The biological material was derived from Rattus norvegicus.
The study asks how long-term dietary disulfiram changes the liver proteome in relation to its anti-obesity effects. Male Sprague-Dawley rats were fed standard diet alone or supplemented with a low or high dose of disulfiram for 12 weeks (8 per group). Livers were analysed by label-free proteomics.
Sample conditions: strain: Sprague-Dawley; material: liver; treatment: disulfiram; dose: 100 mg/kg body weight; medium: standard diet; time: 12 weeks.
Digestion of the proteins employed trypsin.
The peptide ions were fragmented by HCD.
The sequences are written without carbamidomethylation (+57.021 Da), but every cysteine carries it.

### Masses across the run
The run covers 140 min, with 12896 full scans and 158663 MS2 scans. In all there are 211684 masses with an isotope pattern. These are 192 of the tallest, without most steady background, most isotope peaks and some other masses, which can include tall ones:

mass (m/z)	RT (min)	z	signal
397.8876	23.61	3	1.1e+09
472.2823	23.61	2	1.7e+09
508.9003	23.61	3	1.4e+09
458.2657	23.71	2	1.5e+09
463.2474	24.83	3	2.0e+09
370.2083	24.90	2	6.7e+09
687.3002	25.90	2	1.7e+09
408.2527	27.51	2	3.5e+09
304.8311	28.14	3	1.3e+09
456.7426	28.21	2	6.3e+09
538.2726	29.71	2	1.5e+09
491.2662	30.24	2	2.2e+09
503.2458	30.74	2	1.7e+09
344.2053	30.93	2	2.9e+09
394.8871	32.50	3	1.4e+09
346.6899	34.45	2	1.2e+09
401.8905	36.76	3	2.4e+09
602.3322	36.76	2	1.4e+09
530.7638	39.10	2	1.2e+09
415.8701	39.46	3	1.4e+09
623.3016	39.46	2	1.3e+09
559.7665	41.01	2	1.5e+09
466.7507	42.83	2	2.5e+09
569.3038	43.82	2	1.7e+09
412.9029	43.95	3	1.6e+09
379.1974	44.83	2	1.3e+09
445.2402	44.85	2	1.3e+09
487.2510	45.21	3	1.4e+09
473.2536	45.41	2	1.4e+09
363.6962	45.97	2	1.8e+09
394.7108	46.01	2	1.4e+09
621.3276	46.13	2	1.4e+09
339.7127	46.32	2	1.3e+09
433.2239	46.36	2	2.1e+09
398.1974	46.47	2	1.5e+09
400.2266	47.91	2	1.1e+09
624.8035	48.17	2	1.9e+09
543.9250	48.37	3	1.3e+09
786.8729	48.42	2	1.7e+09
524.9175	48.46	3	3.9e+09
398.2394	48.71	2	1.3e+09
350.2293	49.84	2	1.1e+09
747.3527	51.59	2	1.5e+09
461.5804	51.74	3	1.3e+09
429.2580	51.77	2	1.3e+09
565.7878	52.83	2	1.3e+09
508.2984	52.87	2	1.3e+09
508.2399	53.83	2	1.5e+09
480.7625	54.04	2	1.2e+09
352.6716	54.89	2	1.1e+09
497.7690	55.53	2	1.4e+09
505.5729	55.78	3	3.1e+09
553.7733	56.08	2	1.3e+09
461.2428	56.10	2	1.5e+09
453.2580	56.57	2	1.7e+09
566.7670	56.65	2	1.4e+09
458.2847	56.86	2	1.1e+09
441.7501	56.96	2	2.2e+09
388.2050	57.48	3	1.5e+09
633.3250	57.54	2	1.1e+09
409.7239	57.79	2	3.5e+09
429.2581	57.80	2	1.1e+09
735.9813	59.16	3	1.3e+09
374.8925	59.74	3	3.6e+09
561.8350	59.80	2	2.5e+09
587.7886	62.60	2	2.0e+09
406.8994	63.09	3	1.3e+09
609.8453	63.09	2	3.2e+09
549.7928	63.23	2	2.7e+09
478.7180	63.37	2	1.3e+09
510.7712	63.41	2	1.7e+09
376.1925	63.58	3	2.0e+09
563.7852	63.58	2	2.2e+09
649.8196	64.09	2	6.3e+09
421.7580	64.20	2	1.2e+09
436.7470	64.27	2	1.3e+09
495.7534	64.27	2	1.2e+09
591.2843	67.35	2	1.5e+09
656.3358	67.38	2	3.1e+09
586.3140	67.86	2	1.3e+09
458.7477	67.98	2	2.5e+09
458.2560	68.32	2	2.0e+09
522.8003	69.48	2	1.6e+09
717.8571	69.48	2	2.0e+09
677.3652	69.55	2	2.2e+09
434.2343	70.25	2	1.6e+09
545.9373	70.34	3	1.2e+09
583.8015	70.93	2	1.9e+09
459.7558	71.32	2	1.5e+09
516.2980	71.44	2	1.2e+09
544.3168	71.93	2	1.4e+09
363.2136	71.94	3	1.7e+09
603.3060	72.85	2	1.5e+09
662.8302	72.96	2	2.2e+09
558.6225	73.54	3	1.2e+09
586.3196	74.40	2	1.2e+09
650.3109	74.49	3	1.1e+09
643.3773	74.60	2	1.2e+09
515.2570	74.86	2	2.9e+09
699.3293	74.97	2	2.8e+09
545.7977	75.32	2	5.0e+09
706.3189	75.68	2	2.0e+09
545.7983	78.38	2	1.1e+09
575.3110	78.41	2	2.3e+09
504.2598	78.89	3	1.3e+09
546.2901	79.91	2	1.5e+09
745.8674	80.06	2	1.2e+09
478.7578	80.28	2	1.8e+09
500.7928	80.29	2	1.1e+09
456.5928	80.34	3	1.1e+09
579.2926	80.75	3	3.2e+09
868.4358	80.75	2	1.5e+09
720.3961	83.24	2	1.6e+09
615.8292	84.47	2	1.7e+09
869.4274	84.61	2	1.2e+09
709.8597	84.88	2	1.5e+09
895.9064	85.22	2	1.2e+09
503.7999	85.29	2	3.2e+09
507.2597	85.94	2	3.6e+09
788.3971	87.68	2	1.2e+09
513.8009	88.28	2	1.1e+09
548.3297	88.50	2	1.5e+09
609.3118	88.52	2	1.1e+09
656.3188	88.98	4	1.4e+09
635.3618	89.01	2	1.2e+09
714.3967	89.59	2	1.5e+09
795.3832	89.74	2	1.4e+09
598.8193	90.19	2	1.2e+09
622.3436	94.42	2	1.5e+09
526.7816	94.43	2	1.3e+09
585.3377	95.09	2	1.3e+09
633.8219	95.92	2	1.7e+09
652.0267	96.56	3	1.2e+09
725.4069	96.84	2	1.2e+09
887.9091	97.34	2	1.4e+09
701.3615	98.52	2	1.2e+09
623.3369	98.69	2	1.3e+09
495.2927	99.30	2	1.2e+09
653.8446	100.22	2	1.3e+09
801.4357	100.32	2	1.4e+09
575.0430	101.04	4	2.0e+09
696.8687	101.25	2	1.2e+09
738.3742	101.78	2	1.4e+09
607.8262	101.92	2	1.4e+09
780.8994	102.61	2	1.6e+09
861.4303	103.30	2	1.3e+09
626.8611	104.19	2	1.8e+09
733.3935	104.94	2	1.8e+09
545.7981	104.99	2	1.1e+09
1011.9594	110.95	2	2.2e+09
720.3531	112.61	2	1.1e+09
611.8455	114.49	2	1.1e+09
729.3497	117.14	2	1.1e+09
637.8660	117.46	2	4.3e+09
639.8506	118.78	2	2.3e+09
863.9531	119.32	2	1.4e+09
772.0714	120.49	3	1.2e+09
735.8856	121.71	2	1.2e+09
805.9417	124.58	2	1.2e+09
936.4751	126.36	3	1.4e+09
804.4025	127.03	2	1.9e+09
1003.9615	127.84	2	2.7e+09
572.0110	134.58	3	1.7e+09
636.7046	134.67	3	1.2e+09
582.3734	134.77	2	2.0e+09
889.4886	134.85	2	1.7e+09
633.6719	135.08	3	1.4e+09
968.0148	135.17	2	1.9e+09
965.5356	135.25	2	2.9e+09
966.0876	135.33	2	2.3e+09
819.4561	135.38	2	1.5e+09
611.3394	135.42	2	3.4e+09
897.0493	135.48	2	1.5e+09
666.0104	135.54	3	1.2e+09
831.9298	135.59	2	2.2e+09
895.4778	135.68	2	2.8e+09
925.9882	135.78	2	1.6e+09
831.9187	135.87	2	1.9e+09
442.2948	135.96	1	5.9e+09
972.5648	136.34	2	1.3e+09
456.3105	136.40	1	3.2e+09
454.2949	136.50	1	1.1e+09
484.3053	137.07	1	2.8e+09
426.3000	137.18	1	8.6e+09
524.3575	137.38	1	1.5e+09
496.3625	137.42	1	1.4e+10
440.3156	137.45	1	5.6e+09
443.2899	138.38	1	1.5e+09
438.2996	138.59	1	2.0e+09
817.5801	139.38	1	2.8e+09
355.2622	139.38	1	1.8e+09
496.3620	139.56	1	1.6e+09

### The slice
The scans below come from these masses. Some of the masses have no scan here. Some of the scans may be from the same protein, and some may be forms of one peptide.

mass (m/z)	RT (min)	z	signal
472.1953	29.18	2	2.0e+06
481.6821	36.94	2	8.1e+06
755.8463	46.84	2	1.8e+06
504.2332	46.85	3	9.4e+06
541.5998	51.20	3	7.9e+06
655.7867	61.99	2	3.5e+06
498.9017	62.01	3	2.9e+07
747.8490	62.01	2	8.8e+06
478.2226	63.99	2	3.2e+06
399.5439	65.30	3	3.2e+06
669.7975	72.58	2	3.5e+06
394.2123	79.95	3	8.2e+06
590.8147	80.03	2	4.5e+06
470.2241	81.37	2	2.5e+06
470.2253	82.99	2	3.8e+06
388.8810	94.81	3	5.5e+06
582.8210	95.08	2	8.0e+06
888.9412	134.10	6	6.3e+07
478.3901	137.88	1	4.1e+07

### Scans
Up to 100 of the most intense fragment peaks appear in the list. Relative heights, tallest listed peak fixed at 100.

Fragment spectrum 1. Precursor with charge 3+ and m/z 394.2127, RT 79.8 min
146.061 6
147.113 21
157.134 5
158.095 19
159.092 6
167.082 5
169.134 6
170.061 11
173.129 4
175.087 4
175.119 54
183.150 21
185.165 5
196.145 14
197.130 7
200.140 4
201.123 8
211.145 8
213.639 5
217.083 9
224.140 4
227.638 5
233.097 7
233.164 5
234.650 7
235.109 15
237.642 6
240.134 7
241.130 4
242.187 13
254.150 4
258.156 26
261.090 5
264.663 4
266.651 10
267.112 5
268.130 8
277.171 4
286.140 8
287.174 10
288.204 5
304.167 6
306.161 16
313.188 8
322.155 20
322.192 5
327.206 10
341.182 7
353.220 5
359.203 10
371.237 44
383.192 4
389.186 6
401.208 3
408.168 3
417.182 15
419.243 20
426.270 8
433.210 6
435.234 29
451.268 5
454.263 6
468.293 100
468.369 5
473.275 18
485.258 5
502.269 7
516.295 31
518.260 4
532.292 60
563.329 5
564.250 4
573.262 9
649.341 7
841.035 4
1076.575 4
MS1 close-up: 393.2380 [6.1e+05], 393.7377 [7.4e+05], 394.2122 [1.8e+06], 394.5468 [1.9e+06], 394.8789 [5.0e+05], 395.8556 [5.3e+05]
Matched peaks: 175.119 -> y1 | 322.155 -> y2 | 435.234 -> y3 | 532.292 -> y4 | 266.651 -> y4++ | 242.187 -> b2 | 502.269 -> b4 | 649.341 -> b5 | 158.095 -> y1-NH3 | 258.156 -> y2-CH4SO | 468.293 -> y4-CH4SO | 234.650 -> y4-CH4SO++ | 353.220 -> b3-H2O | 389.186 -> int KEM
First choice: LKEMFPLM(+15.99)R 98%

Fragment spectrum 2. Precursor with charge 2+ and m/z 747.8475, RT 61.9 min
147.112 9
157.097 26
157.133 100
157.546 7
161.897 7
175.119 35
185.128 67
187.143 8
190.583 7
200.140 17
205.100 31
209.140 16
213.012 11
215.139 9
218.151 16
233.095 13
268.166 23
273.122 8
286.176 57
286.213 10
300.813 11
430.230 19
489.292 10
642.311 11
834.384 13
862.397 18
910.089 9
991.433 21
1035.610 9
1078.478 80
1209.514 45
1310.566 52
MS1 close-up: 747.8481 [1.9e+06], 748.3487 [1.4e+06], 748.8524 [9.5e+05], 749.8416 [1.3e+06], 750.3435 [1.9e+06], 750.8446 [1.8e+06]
Matched peaks: 175.119 -> y1 | 489.292 -> y3 | 862.397 -> y6 | 991.433 -> y7 | 1078.478 -> y8 | 1209.514 -> y9 | 1310.566 -> y10 | 185.128 -> b2 | 286.176 -> b3 | 268.166 -> b3-H2O | 157.133 -> a2 | 187.143 -> int IT-CO | 205.100 -> int TM-CO | 215.139 -> int IT | 233.095 -> int TM
First choice: AITMSEDEEWKR 99%

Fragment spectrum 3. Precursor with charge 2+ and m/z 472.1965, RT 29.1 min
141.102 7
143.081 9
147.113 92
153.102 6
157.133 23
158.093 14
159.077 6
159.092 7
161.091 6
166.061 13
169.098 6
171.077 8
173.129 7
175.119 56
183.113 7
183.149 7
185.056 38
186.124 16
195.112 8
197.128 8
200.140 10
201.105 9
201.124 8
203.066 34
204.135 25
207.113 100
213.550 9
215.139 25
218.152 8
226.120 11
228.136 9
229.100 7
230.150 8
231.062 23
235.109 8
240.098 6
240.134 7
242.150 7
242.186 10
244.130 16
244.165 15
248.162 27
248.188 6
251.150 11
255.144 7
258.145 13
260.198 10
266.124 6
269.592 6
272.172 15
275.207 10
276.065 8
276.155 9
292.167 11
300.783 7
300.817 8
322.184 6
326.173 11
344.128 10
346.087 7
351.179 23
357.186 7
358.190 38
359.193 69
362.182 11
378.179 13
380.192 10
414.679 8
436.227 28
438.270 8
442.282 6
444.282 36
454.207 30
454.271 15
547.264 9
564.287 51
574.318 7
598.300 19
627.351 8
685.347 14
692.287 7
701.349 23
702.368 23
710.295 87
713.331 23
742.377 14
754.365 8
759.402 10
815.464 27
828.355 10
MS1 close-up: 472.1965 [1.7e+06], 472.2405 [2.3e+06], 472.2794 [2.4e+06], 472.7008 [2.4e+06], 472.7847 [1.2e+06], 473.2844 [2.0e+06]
Matched peaks: 147.113 -> y1 | 275.207 -> y2 | 438.270 -> y3 | 598.300 -> y4 | 713.331 -> y5 | 828.355 -> y6 | 414.679 -> y6++ | 231.062 -> b2 | 346.087 -> b3 | 203.066 -> a2
First choice: DDDCYKK 99%

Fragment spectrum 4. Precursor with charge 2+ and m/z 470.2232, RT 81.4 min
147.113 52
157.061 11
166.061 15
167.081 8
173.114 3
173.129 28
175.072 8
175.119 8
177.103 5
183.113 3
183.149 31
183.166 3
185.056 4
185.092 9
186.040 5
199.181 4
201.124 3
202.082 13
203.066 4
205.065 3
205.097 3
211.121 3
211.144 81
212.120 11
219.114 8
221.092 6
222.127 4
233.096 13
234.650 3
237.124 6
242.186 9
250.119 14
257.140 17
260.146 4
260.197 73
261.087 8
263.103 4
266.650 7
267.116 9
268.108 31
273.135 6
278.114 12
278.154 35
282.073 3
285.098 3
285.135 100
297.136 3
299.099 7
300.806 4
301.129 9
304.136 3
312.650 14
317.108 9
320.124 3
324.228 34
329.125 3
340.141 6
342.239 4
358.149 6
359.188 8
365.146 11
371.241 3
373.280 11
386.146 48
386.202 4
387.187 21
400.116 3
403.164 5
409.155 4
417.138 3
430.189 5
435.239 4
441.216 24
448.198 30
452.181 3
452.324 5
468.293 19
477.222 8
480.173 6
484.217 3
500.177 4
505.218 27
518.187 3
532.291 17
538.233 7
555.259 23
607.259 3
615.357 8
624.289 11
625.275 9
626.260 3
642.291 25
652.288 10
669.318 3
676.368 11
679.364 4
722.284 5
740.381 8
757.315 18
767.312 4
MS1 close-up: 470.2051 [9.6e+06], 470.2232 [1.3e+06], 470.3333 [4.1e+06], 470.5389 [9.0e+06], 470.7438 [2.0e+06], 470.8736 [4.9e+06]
Compared with scan 1, this peptide measures about 241.18 Da lighter. The peaks in common include that scan's y1, y3, y4 and y4++. Shifted by that mass: that scan's b4 to 261.087 (b2 here).
Matched peaks: 175.119 -> y1 | 435.239 -> y3 | 532.291 -> y4 | 266.650 -> y4++ | 679.364 -> y5 | 261.087 -> b2 | 505.218 -> b4 | 371.241 -> y3-CH4SO | 468.293 -> y4-CH4SO | 234.650 -> y4-CH4SO++ | 233.096 -> a2
First choice: EMFPLM(+15.99)R 80% or another sequence or form 20%

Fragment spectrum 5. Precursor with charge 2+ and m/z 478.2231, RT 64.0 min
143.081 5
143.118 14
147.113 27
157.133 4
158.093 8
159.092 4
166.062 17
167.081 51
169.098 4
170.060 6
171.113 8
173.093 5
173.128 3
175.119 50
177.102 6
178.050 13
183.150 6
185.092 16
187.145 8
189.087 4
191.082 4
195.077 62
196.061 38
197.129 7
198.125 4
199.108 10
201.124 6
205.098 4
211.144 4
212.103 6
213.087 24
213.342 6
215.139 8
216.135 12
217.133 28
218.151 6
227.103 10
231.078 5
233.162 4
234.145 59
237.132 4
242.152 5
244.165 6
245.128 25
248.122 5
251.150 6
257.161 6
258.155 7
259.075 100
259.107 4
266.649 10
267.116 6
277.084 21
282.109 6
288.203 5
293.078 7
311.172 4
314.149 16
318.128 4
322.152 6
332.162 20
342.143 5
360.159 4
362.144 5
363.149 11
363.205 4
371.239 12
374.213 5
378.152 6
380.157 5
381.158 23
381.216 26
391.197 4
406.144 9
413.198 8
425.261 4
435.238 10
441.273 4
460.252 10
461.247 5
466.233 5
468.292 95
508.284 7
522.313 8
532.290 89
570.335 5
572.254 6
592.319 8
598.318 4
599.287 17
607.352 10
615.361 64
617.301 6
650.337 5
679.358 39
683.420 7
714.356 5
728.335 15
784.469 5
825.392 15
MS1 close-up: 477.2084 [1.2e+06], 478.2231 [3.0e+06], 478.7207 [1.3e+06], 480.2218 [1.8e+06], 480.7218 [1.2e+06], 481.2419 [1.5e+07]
Compared with scan 1, the neutral mass is about 225.18 Da lighter. The peaks in common include scan 1's y1, y2, y3, y4 and y4++. Shifted by that mass: scan 1's b4 to 277.084 (b2 here).
Matched peaks: 175.119 -> y1 | 322.152 -> y2 | 435.238 -> y3 | 532.290 -> y4 | 266.649 -> y4++ | 679.358 -> y5 | 277.084 -> b2 | 158.093 -> y1-NH3 | 258.155 -> y2-CH4SO | 371.239 -> y3-CH4SO | 468.292 -> y4-CH4SO | 615.361 -> y5-CH4SO | 213.087 -> b2-CH4SO | 259.075 -> b2-H2O | 406.144 -> b3-H2O
First choice: EM(+15.99)FPLM(+15.99)R 99%
Probably co-isolated: KIHIDLPNEQAR (3+), giving 374.213 -> y3 | 607.352 -> b5 | 617.301 -> y5 | 714.356 -> y6

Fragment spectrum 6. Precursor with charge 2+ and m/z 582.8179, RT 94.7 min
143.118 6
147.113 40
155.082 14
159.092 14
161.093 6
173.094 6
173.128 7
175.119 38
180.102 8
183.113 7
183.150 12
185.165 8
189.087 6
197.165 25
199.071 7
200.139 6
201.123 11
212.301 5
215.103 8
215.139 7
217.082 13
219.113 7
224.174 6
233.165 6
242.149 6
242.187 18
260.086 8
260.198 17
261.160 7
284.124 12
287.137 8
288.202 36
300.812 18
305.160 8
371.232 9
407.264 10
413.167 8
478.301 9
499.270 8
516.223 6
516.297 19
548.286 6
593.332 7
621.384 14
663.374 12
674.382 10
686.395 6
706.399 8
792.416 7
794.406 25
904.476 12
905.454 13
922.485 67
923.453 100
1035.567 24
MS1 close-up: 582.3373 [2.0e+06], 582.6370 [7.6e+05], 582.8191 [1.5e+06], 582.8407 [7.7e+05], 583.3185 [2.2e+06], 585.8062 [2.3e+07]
Relative to scan 1, this peptide measures about 16.00 Da lighter. Recurring here: scan 1's b2 and y1. Moved by the same mass: scan 1's y4 to 516.297.
Matched peaks: 175.119 -> y1 | 516.297 -> y4 | 663.374 -> y5 | 794.406 -> y6 | 923.453 -> y7 | 242.187 -> b2 | 371.232 -> b3 | 499.270 -> y4-NH3 | 905.454 -> y7-H2O | 224.174 -> b2-H2O
First choice: LKEMFPLMR 99%

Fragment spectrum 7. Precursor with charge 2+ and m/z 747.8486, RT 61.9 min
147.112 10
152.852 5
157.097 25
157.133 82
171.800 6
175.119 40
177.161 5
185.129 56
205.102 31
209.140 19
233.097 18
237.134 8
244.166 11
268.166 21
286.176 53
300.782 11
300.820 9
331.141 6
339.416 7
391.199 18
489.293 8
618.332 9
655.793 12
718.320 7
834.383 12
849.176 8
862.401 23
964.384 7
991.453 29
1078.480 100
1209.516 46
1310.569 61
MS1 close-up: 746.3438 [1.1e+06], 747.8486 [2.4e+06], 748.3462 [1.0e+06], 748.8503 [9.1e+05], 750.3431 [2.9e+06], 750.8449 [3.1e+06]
Same precursor as scan 2 and at about the same time. Shared peaks include scan 2's b3, y1, y3, y6, y7, y8, y9 and y10.
Matched peaks: 175.119 -> y1 | 489.293 -> y3 | 618.332 -> y4 | 862.401 -> y6 | 991.453 -> y7 | 1078.480 -> y8 | 1209.516 -> y9 | 1310.569 -> y10 | 655.793 -> y10++ | 185.129 -> b2 | 286.176 -> b3 | 268.166 -> b3-H2O | 157.133 -> a2 | 205.102 -> int TM-CO | 233.097 -> int TM
First choice: AITMSEDEEWKR 99%

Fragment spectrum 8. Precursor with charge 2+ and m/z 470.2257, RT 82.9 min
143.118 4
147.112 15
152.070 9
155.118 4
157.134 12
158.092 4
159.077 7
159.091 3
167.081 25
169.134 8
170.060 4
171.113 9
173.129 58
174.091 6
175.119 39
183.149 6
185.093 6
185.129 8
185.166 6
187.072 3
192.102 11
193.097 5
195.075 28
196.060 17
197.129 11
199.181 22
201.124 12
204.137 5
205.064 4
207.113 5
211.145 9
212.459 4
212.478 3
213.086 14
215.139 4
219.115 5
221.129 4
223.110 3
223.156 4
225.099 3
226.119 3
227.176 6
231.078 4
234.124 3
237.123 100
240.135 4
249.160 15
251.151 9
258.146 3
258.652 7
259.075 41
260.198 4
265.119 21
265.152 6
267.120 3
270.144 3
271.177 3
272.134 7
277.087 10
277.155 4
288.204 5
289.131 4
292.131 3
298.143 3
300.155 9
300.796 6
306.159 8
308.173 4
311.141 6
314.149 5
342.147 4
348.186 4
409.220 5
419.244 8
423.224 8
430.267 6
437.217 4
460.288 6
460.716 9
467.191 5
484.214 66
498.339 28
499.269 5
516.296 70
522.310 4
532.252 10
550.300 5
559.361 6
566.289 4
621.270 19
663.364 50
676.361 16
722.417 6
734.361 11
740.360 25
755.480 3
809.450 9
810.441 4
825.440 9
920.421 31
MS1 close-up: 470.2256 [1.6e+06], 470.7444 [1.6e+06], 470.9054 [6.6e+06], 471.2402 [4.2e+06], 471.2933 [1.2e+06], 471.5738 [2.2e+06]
Against scan 5, the neutral mass is about 15.99 Da lighter. Recurring here: scan 5's b2 and y1. Moved by the same mass, divided by the ion's charge: that scan's y2 to 306.159, y3 to 419.244, y4 to 516.296, y4++ to 258.652, y5 to 663.364.
Matched peaks: 175.119 -> y1 | 306.159 -> y2 | 419.244 -> y3 | 516.296 -> y4 | 258.652 -> y4++ | 663.364 -> y5 | 277.087 -> b2 | 158.092 -> y1-NH3 | 289.131 -> y2-NH3 | 499.269 -> y4-NH3 | 213.086 -> b2-CH4SO | 259.075 -> b2-H2O
First choice: EM(+15.99)FPLMR 99%

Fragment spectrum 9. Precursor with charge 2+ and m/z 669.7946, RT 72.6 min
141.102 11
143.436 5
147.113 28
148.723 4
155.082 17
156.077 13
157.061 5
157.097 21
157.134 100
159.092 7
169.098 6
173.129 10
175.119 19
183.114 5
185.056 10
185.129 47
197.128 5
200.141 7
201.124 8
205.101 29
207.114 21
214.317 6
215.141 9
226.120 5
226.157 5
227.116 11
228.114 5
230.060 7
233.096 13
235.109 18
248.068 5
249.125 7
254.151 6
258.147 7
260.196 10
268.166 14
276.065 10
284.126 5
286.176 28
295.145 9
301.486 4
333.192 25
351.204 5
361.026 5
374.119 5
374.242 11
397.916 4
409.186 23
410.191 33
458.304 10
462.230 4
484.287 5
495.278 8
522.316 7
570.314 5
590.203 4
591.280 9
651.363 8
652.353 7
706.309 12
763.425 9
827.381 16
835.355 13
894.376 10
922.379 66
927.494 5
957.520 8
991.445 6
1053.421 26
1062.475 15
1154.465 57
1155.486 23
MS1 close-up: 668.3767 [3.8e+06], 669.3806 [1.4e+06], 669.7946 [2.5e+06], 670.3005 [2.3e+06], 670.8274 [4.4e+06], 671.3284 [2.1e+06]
Relative to scan 2, this peptide measures about 156.11 Da lighter. The peaks in common include that scan's b2 and b3. Shifted by that mass: scan 2's y3 to 333.192 (y2 here), y8 to 922.379 (y7 here), y9 to 1053.421 (y8 here), y10 to 1154.465 (y9 here).
Matched peaks: 147.113 -> y1 | 333.192 -> y2 | 462.230 -> y3 | 591.280 -> y4 | 706.309 -> y5 | 835.355 -> y6 | 922.379 -> y7 | 1053.421 -> y8 | 1154.465 -> y9 | 185.129 -> b2 | 286.176 -> b3 | 268.166 -> b3-H2O | 157.134 -> a2 | 197.128 -> int IT-H2O | 205.101 -> int TM-CO | 215.141 -> int IT | 233.096 -> int TM | 374.119 -> int EDE | 159.092 -> Imm-W
First choice: AITMSEDEEWK 90%

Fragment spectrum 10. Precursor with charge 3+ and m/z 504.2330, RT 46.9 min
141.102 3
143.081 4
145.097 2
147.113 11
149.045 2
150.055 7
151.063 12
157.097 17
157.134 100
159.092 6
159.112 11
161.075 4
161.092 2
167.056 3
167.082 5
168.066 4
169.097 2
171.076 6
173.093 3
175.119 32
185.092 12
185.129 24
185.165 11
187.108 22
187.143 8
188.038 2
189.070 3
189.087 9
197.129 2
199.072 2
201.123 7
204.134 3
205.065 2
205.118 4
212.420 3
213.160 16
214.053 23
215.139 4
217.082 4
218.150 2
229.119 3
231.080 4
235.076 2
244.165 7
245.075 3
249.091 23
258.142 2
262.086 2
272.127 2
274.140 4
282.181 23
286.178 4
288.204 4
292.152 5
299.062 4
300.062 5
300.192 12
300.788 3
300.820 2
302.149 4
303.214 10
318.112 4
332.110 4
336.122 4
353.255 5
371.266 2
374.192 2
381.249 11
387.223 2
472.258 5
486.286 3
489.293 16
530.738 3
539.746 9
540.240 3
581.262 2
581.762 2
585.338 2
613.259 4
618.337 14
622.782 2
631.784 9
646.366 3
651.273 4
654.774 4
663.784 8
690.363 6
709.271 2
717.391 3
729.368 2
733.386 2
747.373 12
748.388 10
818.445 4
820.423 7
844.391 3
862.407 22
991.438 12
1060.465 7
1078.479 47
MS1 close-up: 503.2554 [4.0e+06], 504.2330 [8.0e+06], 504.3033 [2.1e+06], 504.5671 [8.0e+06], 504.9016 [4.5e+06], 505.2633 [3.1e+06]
Relative to scan 7, this peptide measures about 15.99 Da heavier. Shared peaks include that scan's b2, b3, y1, y3, y4, y6, y7 and y8. Moved by the same mass, divided by the ion's charge: scan 7's y10++ to 663.784.
Matched peaks: 175.119 -> y1 | 303.214 -> y2 | 489.293 -> y3 | 618.337 -> y4 | 747.373 -> y5 | 374.192 -> y5++ | 862.407 -> y6 | 991.438 -> y7 | 1078.479 -> y8 | 539.746 -> y8++ | 613.259 -> y9++ | 663.784 -> y10++ | 185.129 -> b2 | 286.178 -> b3 | 729.368 -> y5-H2O | 844.391 -> y6-H2O | 1060.465 -> y8-H2O | 530.738 -> y8-H2O++ | 581.262 -> y9-CH4SO++ | 631.784 -> y10-CH4SO++ | 654.774 -> y10-H2O++ | 157.134 -> a2 | 187.143 -> int IT-CO | 189.087 -> int SE-CO | 197.129 -> int IT-H2O | 199.072 -> int SE-H2O | 215.139 -> int IT | 217.082 -> int SE | 231.080 -> int TM(+15.99)-H2O | 235.076 -> int M(+15.99)S | 245.075 -> int ED | 249.091 -> int TM(+15.99) | 318.112 -> int TM(+15.99)S-H2O | 332.110 -> int SED | 336.122 -> int TM(+15.99)S | 159.092 -> Imm-W | 581.762 -> y9-CH4SO++ M+1
First choice: AITM(+15.99)SEDEEWKR 99%

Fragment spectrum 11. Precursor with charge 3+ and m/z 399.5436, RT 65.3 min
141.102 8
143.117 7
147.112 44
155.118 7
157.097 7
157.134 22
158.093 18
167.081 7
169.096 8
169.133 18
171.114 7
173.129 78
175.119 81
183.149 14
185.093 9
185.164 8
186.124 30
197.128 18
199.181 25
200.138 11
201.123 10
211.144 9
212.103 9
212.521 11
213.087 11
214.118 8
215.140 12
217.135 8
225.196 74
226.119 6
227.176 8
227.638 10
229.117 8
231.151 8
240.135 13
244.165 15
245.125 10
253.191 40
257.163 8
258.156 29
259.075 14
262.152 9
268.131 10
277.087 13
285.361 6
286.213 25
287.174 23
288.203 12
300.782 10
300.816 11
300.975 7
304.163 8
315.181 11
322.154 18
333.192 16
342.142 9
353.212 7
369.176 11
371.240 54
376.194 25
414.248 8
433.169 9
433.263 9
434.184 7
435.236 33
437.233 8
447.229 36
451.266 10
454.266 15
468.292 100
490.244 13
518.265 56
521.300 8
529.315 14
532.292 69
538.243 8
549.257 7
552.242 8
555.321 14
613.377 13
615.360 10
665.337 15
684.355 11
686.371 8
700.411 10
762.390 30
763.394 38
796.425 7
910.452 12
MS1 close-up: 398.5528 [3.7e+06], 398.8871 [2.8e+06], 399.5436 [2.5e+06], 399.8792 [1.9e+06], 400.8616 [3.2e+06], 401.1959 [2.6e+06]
Compared with scan 1, the neutral mass is about 15.99 Da heavier. Shared peaks include scan 1's y1, y2, y3 and y4. Shifted by that mass: scan 1's b4 to 518.265, b5 to 665.337.
Matched peaks: 175.119 -> y1 | 322.154 -> y2 | 435.236 -> y3 | 532.292 -> y4 | 518.265 -> b4 | 665.337 -> b5 | 762.390 -> b6 | 158.093 -> y1-NH3 | 258.156 -> y2-CH4SO | 371.240 -> y3-CH4SO | 468.292 -> y4-CH4SO | 615.360 -> y5-CH4SO | 353.212 -> b3-H2O | 454.266 -> b4-CH4SO
First choice: LKEM(+15.99)FPLM(+15.99)R 98%

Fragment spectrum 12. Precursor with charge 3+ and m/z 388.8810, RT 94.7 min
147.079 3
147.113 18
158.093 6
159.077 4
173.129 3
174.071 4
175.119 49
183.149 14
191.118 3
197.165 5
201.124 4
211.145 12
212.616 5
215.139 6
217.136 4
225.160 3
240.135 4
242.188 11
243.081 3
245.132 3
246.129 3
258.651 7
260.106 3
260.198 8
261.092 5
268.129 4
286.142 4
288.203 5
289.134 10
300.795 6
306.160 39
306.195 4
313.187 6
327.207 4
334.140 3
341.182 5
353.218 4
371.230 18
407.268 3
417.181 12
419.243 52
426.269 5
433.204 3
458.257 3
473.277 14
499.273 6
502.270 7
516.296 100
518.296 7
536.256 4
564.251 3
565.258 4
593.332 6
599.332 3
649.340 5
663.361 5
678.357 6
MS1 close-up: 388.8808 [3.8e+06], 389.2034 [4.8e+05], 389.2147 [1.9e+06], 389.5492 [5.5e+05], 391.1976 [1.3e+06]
Same neutral mass as scan 6, in a different charge state and at about the same time. Recurring here: scan 6's b2, b3, y1, y4 and y5.
Matched peaks: 175.119 -> y1 | 306.160 -> y2 | 419.243 -> y3 | 516.296 -> y4 | 258.651 -> y4++ | 663.361 -> y5 | 242.188 -> b2 | 371.230 -> b3 | 502.270 -> b4 | 649.340 -> b5 | 158.093 -> y1-NH3 | 289.134 -> y2-NH3 | 499.273 -> y4-NH3 | 225.160 -> b2-NH3 | 353.218 -> b3-H2O | 183.149 -> int PL-CO | 211.145 -> int PL | 217.136 -> int LM-CO | 243.081 -> int EM-H2O | 245.132 -> int LM | 261.092 -> int EM | 536.256 -> int KEMF
First choice: LKEMFPLMR 99%

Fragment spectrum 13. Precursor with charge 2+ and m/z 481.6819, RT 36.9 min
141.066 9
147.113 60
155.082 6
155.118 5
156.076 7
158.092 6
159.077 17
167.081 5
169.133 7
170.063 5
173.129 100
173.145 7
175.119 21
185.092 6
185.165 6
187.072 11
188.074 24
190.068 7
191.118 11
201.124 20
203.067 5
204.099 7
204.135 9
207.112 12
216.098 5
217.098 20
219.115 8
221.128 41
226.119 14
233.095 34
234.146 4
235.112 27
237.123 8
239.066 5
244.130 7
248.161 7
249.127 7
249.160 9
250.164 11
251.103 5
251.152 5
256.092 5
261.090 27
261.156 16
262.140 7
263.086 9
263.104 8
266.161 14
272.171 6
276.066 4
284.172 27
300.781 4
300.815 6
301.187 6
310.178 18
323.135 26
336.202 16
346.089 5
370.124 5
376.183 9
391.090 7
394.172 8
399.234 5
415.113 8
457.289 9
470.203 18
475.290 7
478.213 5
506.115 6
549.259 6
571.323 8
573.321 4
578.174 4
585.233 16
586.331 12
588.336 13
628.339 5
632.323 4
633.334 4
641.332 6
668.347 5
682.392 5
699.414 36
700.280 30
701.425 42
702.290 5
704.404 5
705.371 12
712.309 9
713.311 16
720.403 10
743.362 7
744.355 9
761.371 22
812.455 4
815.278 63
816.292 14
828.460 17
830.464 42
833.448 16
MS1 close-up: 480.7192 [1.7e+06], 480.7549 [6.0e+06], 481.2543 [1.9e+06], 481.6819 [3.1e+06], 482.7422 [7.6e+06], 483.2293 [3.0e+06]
Matched peaks: 147.113 -> y1 | 310.178 -> y2 | 470.203 -> y3 | 585.233 -> y4 | 815.278 -> y6 | 263.104 -> b2 | 235.112 -> a2
First choice: FDDDCYK 99%
Probably co-isolated: MELERPGK (2+), giving 204.135 -> y2 | 261.090 -> b2 | 301.187 -> y3 | 457.289 -> y4 | 586.331 -> y5 | 699.414 -> y6 | 828.460 -> y7

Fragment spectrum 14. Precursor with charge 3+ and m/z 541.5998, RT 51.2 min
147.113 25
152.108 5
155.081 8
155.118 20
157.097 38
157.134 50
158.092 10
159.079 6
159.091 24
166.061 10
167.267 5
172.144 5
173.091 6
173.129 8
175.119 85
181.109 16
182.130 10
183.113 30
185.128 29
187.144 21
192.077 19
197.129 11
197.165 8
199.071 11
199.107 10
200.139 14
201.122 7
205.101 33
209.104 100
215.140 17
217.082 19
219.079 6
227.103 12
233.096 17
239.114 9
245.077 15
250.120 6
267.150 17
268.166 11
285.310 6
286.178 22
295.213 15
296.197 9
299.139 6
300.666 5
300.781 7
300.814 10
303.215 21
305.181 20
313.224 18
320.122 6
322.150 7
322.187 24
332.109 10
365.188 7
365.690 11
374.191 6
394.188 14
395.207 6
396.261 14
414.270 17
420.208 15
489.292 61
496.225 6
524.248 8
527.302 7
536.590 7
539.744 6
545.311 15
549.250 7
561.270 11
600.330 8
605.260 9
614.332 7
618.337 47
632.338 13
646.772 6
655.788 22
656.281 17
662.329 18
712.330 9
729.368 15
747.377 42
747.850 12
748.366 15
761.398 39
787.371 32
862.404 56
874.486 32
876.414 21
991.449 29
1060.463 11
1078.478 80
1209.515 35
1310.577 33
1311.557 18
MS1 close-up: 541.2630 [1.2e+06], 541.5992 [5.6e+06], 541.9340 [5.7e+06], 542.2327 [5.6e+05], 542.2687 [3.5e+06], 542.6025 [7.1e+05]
Relative to scan 7, this peptide measures about 128.09 Da heavier. Recurring here: scan 7's y3, y4, y6, y7, y8, y9, y10 and y10++. Moved by the same mass: that scan's b2 to 313.224 (b3 here), b3 to 414.270 (b4 here).
Matched peaks: 175.119 -> y1 | 303.215 -> y2 | 152.108 -> y2++ | 489.292 -> y3 | 618.337 -> y4 | 747.377 -> y5 | 374.191 -> y5++ | 862.404 -> y6 | 991.449 -> y7 | 496.225 -> y7++ | 1078.478 -> y8 | 539.744 -> y8++ | 1209.515 -> y9 | 605.260 -> y9++ | 1310.577 -> y10 | 655.788 -> y10++ | 712.330 -> y11++ | 747.850 -> y12++ | 200.139 -> b2 | 313.224 -> b3 | 414.270 -> b4 | 545.311 -> b5 | 632.338 -> b6 | 761.398 -> b7 | 876.414 -> b8 | 158.092 -> y1-NH3 | 600.330 -> y4-H2O | 300.666 -> y4-H2O++ | 729.368 -> y5-H2O | 365.188 -> y5-H2O++ | 1060.463 -> y8-H2O | 646.772 -> y10-H2O++ | 182.130 -> b2-H2O | 183.113 -> b2-NH3 | 295.213 -> b3-H2O | 296.197 -> b3-NH3 | 396.261 -> b4-H2O | 527.302 -> b5-H2O | 614.332 -> b6-H2O | 172.144 -> a2 | 157.134 -> int AI-CO | 185.128 -> int AI | 187.144 -> int IT-CO | 197.129 -> int IT-H2O | 199.071 -> int SE-H2O | 205.101 -> int TM-CO | 215.140 -> int IT | 217.082 -> int SE | 219.079 -> int MS | 233.096 -> int TM | 245.077 -> int ED | 268.166 -> int AIT-H2O | 286.178 -> int AIT | 332.109 -> int SED | 159.091 -> Imm-W
First choice: KAITMSEDEEWKR 99%

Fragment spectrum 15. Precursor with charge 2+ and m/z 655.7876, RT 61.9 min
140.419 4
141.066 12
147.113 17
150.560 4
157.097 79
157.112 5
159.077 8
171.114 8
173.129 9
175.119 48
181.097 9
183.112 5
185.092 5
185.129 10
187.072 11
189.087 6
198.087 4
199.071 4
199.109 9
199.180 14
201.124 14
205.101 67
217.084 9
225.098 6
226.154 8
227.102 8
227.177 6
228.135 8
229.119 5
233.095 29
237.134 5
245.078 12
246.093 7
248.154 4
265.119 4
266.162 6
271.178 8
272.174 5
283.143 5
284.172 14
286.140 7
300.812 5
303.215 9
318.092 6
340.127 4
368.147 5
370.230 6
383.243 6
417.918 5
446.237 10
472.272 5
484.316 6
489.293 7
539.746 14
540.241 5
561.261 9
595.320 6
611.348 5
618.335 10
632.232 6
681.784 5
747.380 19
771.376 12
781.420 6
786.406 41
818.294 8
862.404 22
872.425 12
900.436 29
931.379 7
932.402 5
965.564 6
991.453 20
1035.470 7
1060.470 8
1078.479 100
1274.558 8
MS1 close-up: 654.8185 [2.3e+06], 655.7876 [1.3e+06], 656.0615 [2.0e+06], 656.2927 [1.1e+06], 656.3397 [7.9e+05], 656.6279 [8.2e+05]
Against scan 2, the neutral mass is about 184.12 Da lighter. The two peak together, so the shorter may have broken off the longer in the ion source. Recurring here: scan 2's y1, y3, y6, y7 and y8.
Matched peaks: 175.119 -> y1 | 303.215 -> y2 | 489.293 -> y3 | 618.335 -> y4 | 747.380 -> y5 | 862.404 -> y6 | 991.453 -> y7 | 1078.479 -> y8 | 539.746 -> y8++ | 233.095 -> b2 | 472.272 -> y3-NH3 | 1060.470 -> y8-H2O | 205.101 -> a2
First choice: TMSEDEEWKR 99%

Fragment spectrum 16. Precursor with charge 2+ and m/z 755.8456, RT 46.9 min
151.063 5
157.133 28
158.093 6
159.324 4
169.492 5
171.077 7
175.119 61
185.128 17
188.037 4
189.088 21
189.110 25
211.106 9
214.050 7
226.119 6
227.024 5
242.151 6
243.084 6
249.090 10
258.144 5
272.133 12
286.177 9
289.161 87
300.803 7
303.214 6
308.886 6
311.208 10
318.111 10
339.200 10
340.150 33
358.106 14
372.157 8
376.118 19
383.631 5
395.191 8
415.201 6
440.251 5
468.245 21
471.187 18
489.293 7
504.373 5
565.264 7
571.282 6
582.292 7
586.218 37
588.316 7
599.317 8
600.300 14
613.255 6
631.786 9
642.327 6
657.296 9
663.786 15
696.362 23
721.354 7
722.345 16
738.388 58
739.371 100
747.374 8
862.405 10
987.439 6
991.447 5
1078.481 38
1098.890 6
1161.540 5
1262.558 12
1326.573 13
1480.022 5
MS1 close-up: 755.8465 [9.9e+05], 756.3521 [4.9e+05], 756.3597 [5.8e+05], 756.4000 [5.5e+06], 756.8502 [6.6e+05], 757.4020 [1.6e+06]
Same neutral mass as scan 10, in a different charge state and at about the same time. Shared peaks include scan 10's y2, y3, y5, y6, y7, y8, y9++ and y10++.
Matched peaks: 175.119 -> y1 | 303.214 -> y2 | 489.293 -> y3 | 747.374 -> y5 | 862.405 -> y6 | 991.447 -> y7 | 1078.481 -> y8 | 613.255 -> y9++ | 1326.573 -> y10 | 663.786 -> y10++ | 185.128 -> b2 | 286.177 -> b3 | 158.093 -> y1-NH3 | 1262.558 -> y10-CH4SO | 631.786 -> y10-CH4SO++ | 415.201 -> b4-H2O | 157.133 -> a2
First choice: AITM(+15.99)SEDEEWKR 99%

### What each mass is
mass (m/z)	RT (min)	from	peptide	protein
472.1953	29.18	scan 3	DDDCYKK	Cyp3a18
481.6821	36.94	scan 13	FDDDCYK	Cyp3a18
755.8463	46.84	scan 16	AITM(+15.99)SEDEEWKR	Cyp3a18
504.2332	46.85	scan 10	AITM(+15.99)SEDEEWKR	Cyp3a18
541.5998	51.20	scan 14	KAITMSEDEEWKR	Cyp3a18
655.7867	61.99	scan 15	TMSEDEEWKR	Cyp3a18
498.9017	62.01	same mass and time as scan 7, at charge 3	AITMSEDEEWKR	Cyp3a18
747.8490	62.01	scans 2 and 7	AITMSEDEEWKR	Cyp3a18
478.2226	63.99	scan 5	EM(+15.99)FPLM(+15.99)R	Cyp3a18
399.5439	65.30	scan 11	LKEM(+15.99)FPLM(+15.99)R	Cyp3a18
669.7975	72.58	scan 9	AITMSEDEEWK	Cyp3a18
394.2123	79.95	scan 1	LKEMFPLM(+15.99)R	Cyp3a18
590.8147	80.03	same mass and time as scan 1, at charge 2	LKEMFPLM(+15.99)R	Cyp3a18
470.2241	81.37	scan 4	EMFPLM(+15.99)R (uncertain)	Cyp3a18, if the peptide is right
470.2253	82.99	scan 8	EM(+15.99)FPLMR	Cyp3a18
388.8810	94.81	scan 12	LKEMFPLMR	Cyp3a18
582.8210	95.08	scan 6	LKEMFPLMR	Cyp3a18
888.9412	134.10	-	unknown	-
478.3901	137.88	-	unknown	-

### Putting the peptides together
- Scans 1, 2, 3, 5, 6, 7, 8, 9, 10, 11, 12, 13, 14, 15 and 16: 8 peptides of Cytochrome P450 3A18 (Cyp3a18, Q64581). These scans cover residues 60-67, 116-128 and 142-150 of its 497 residues. Scan 4 may belong here too.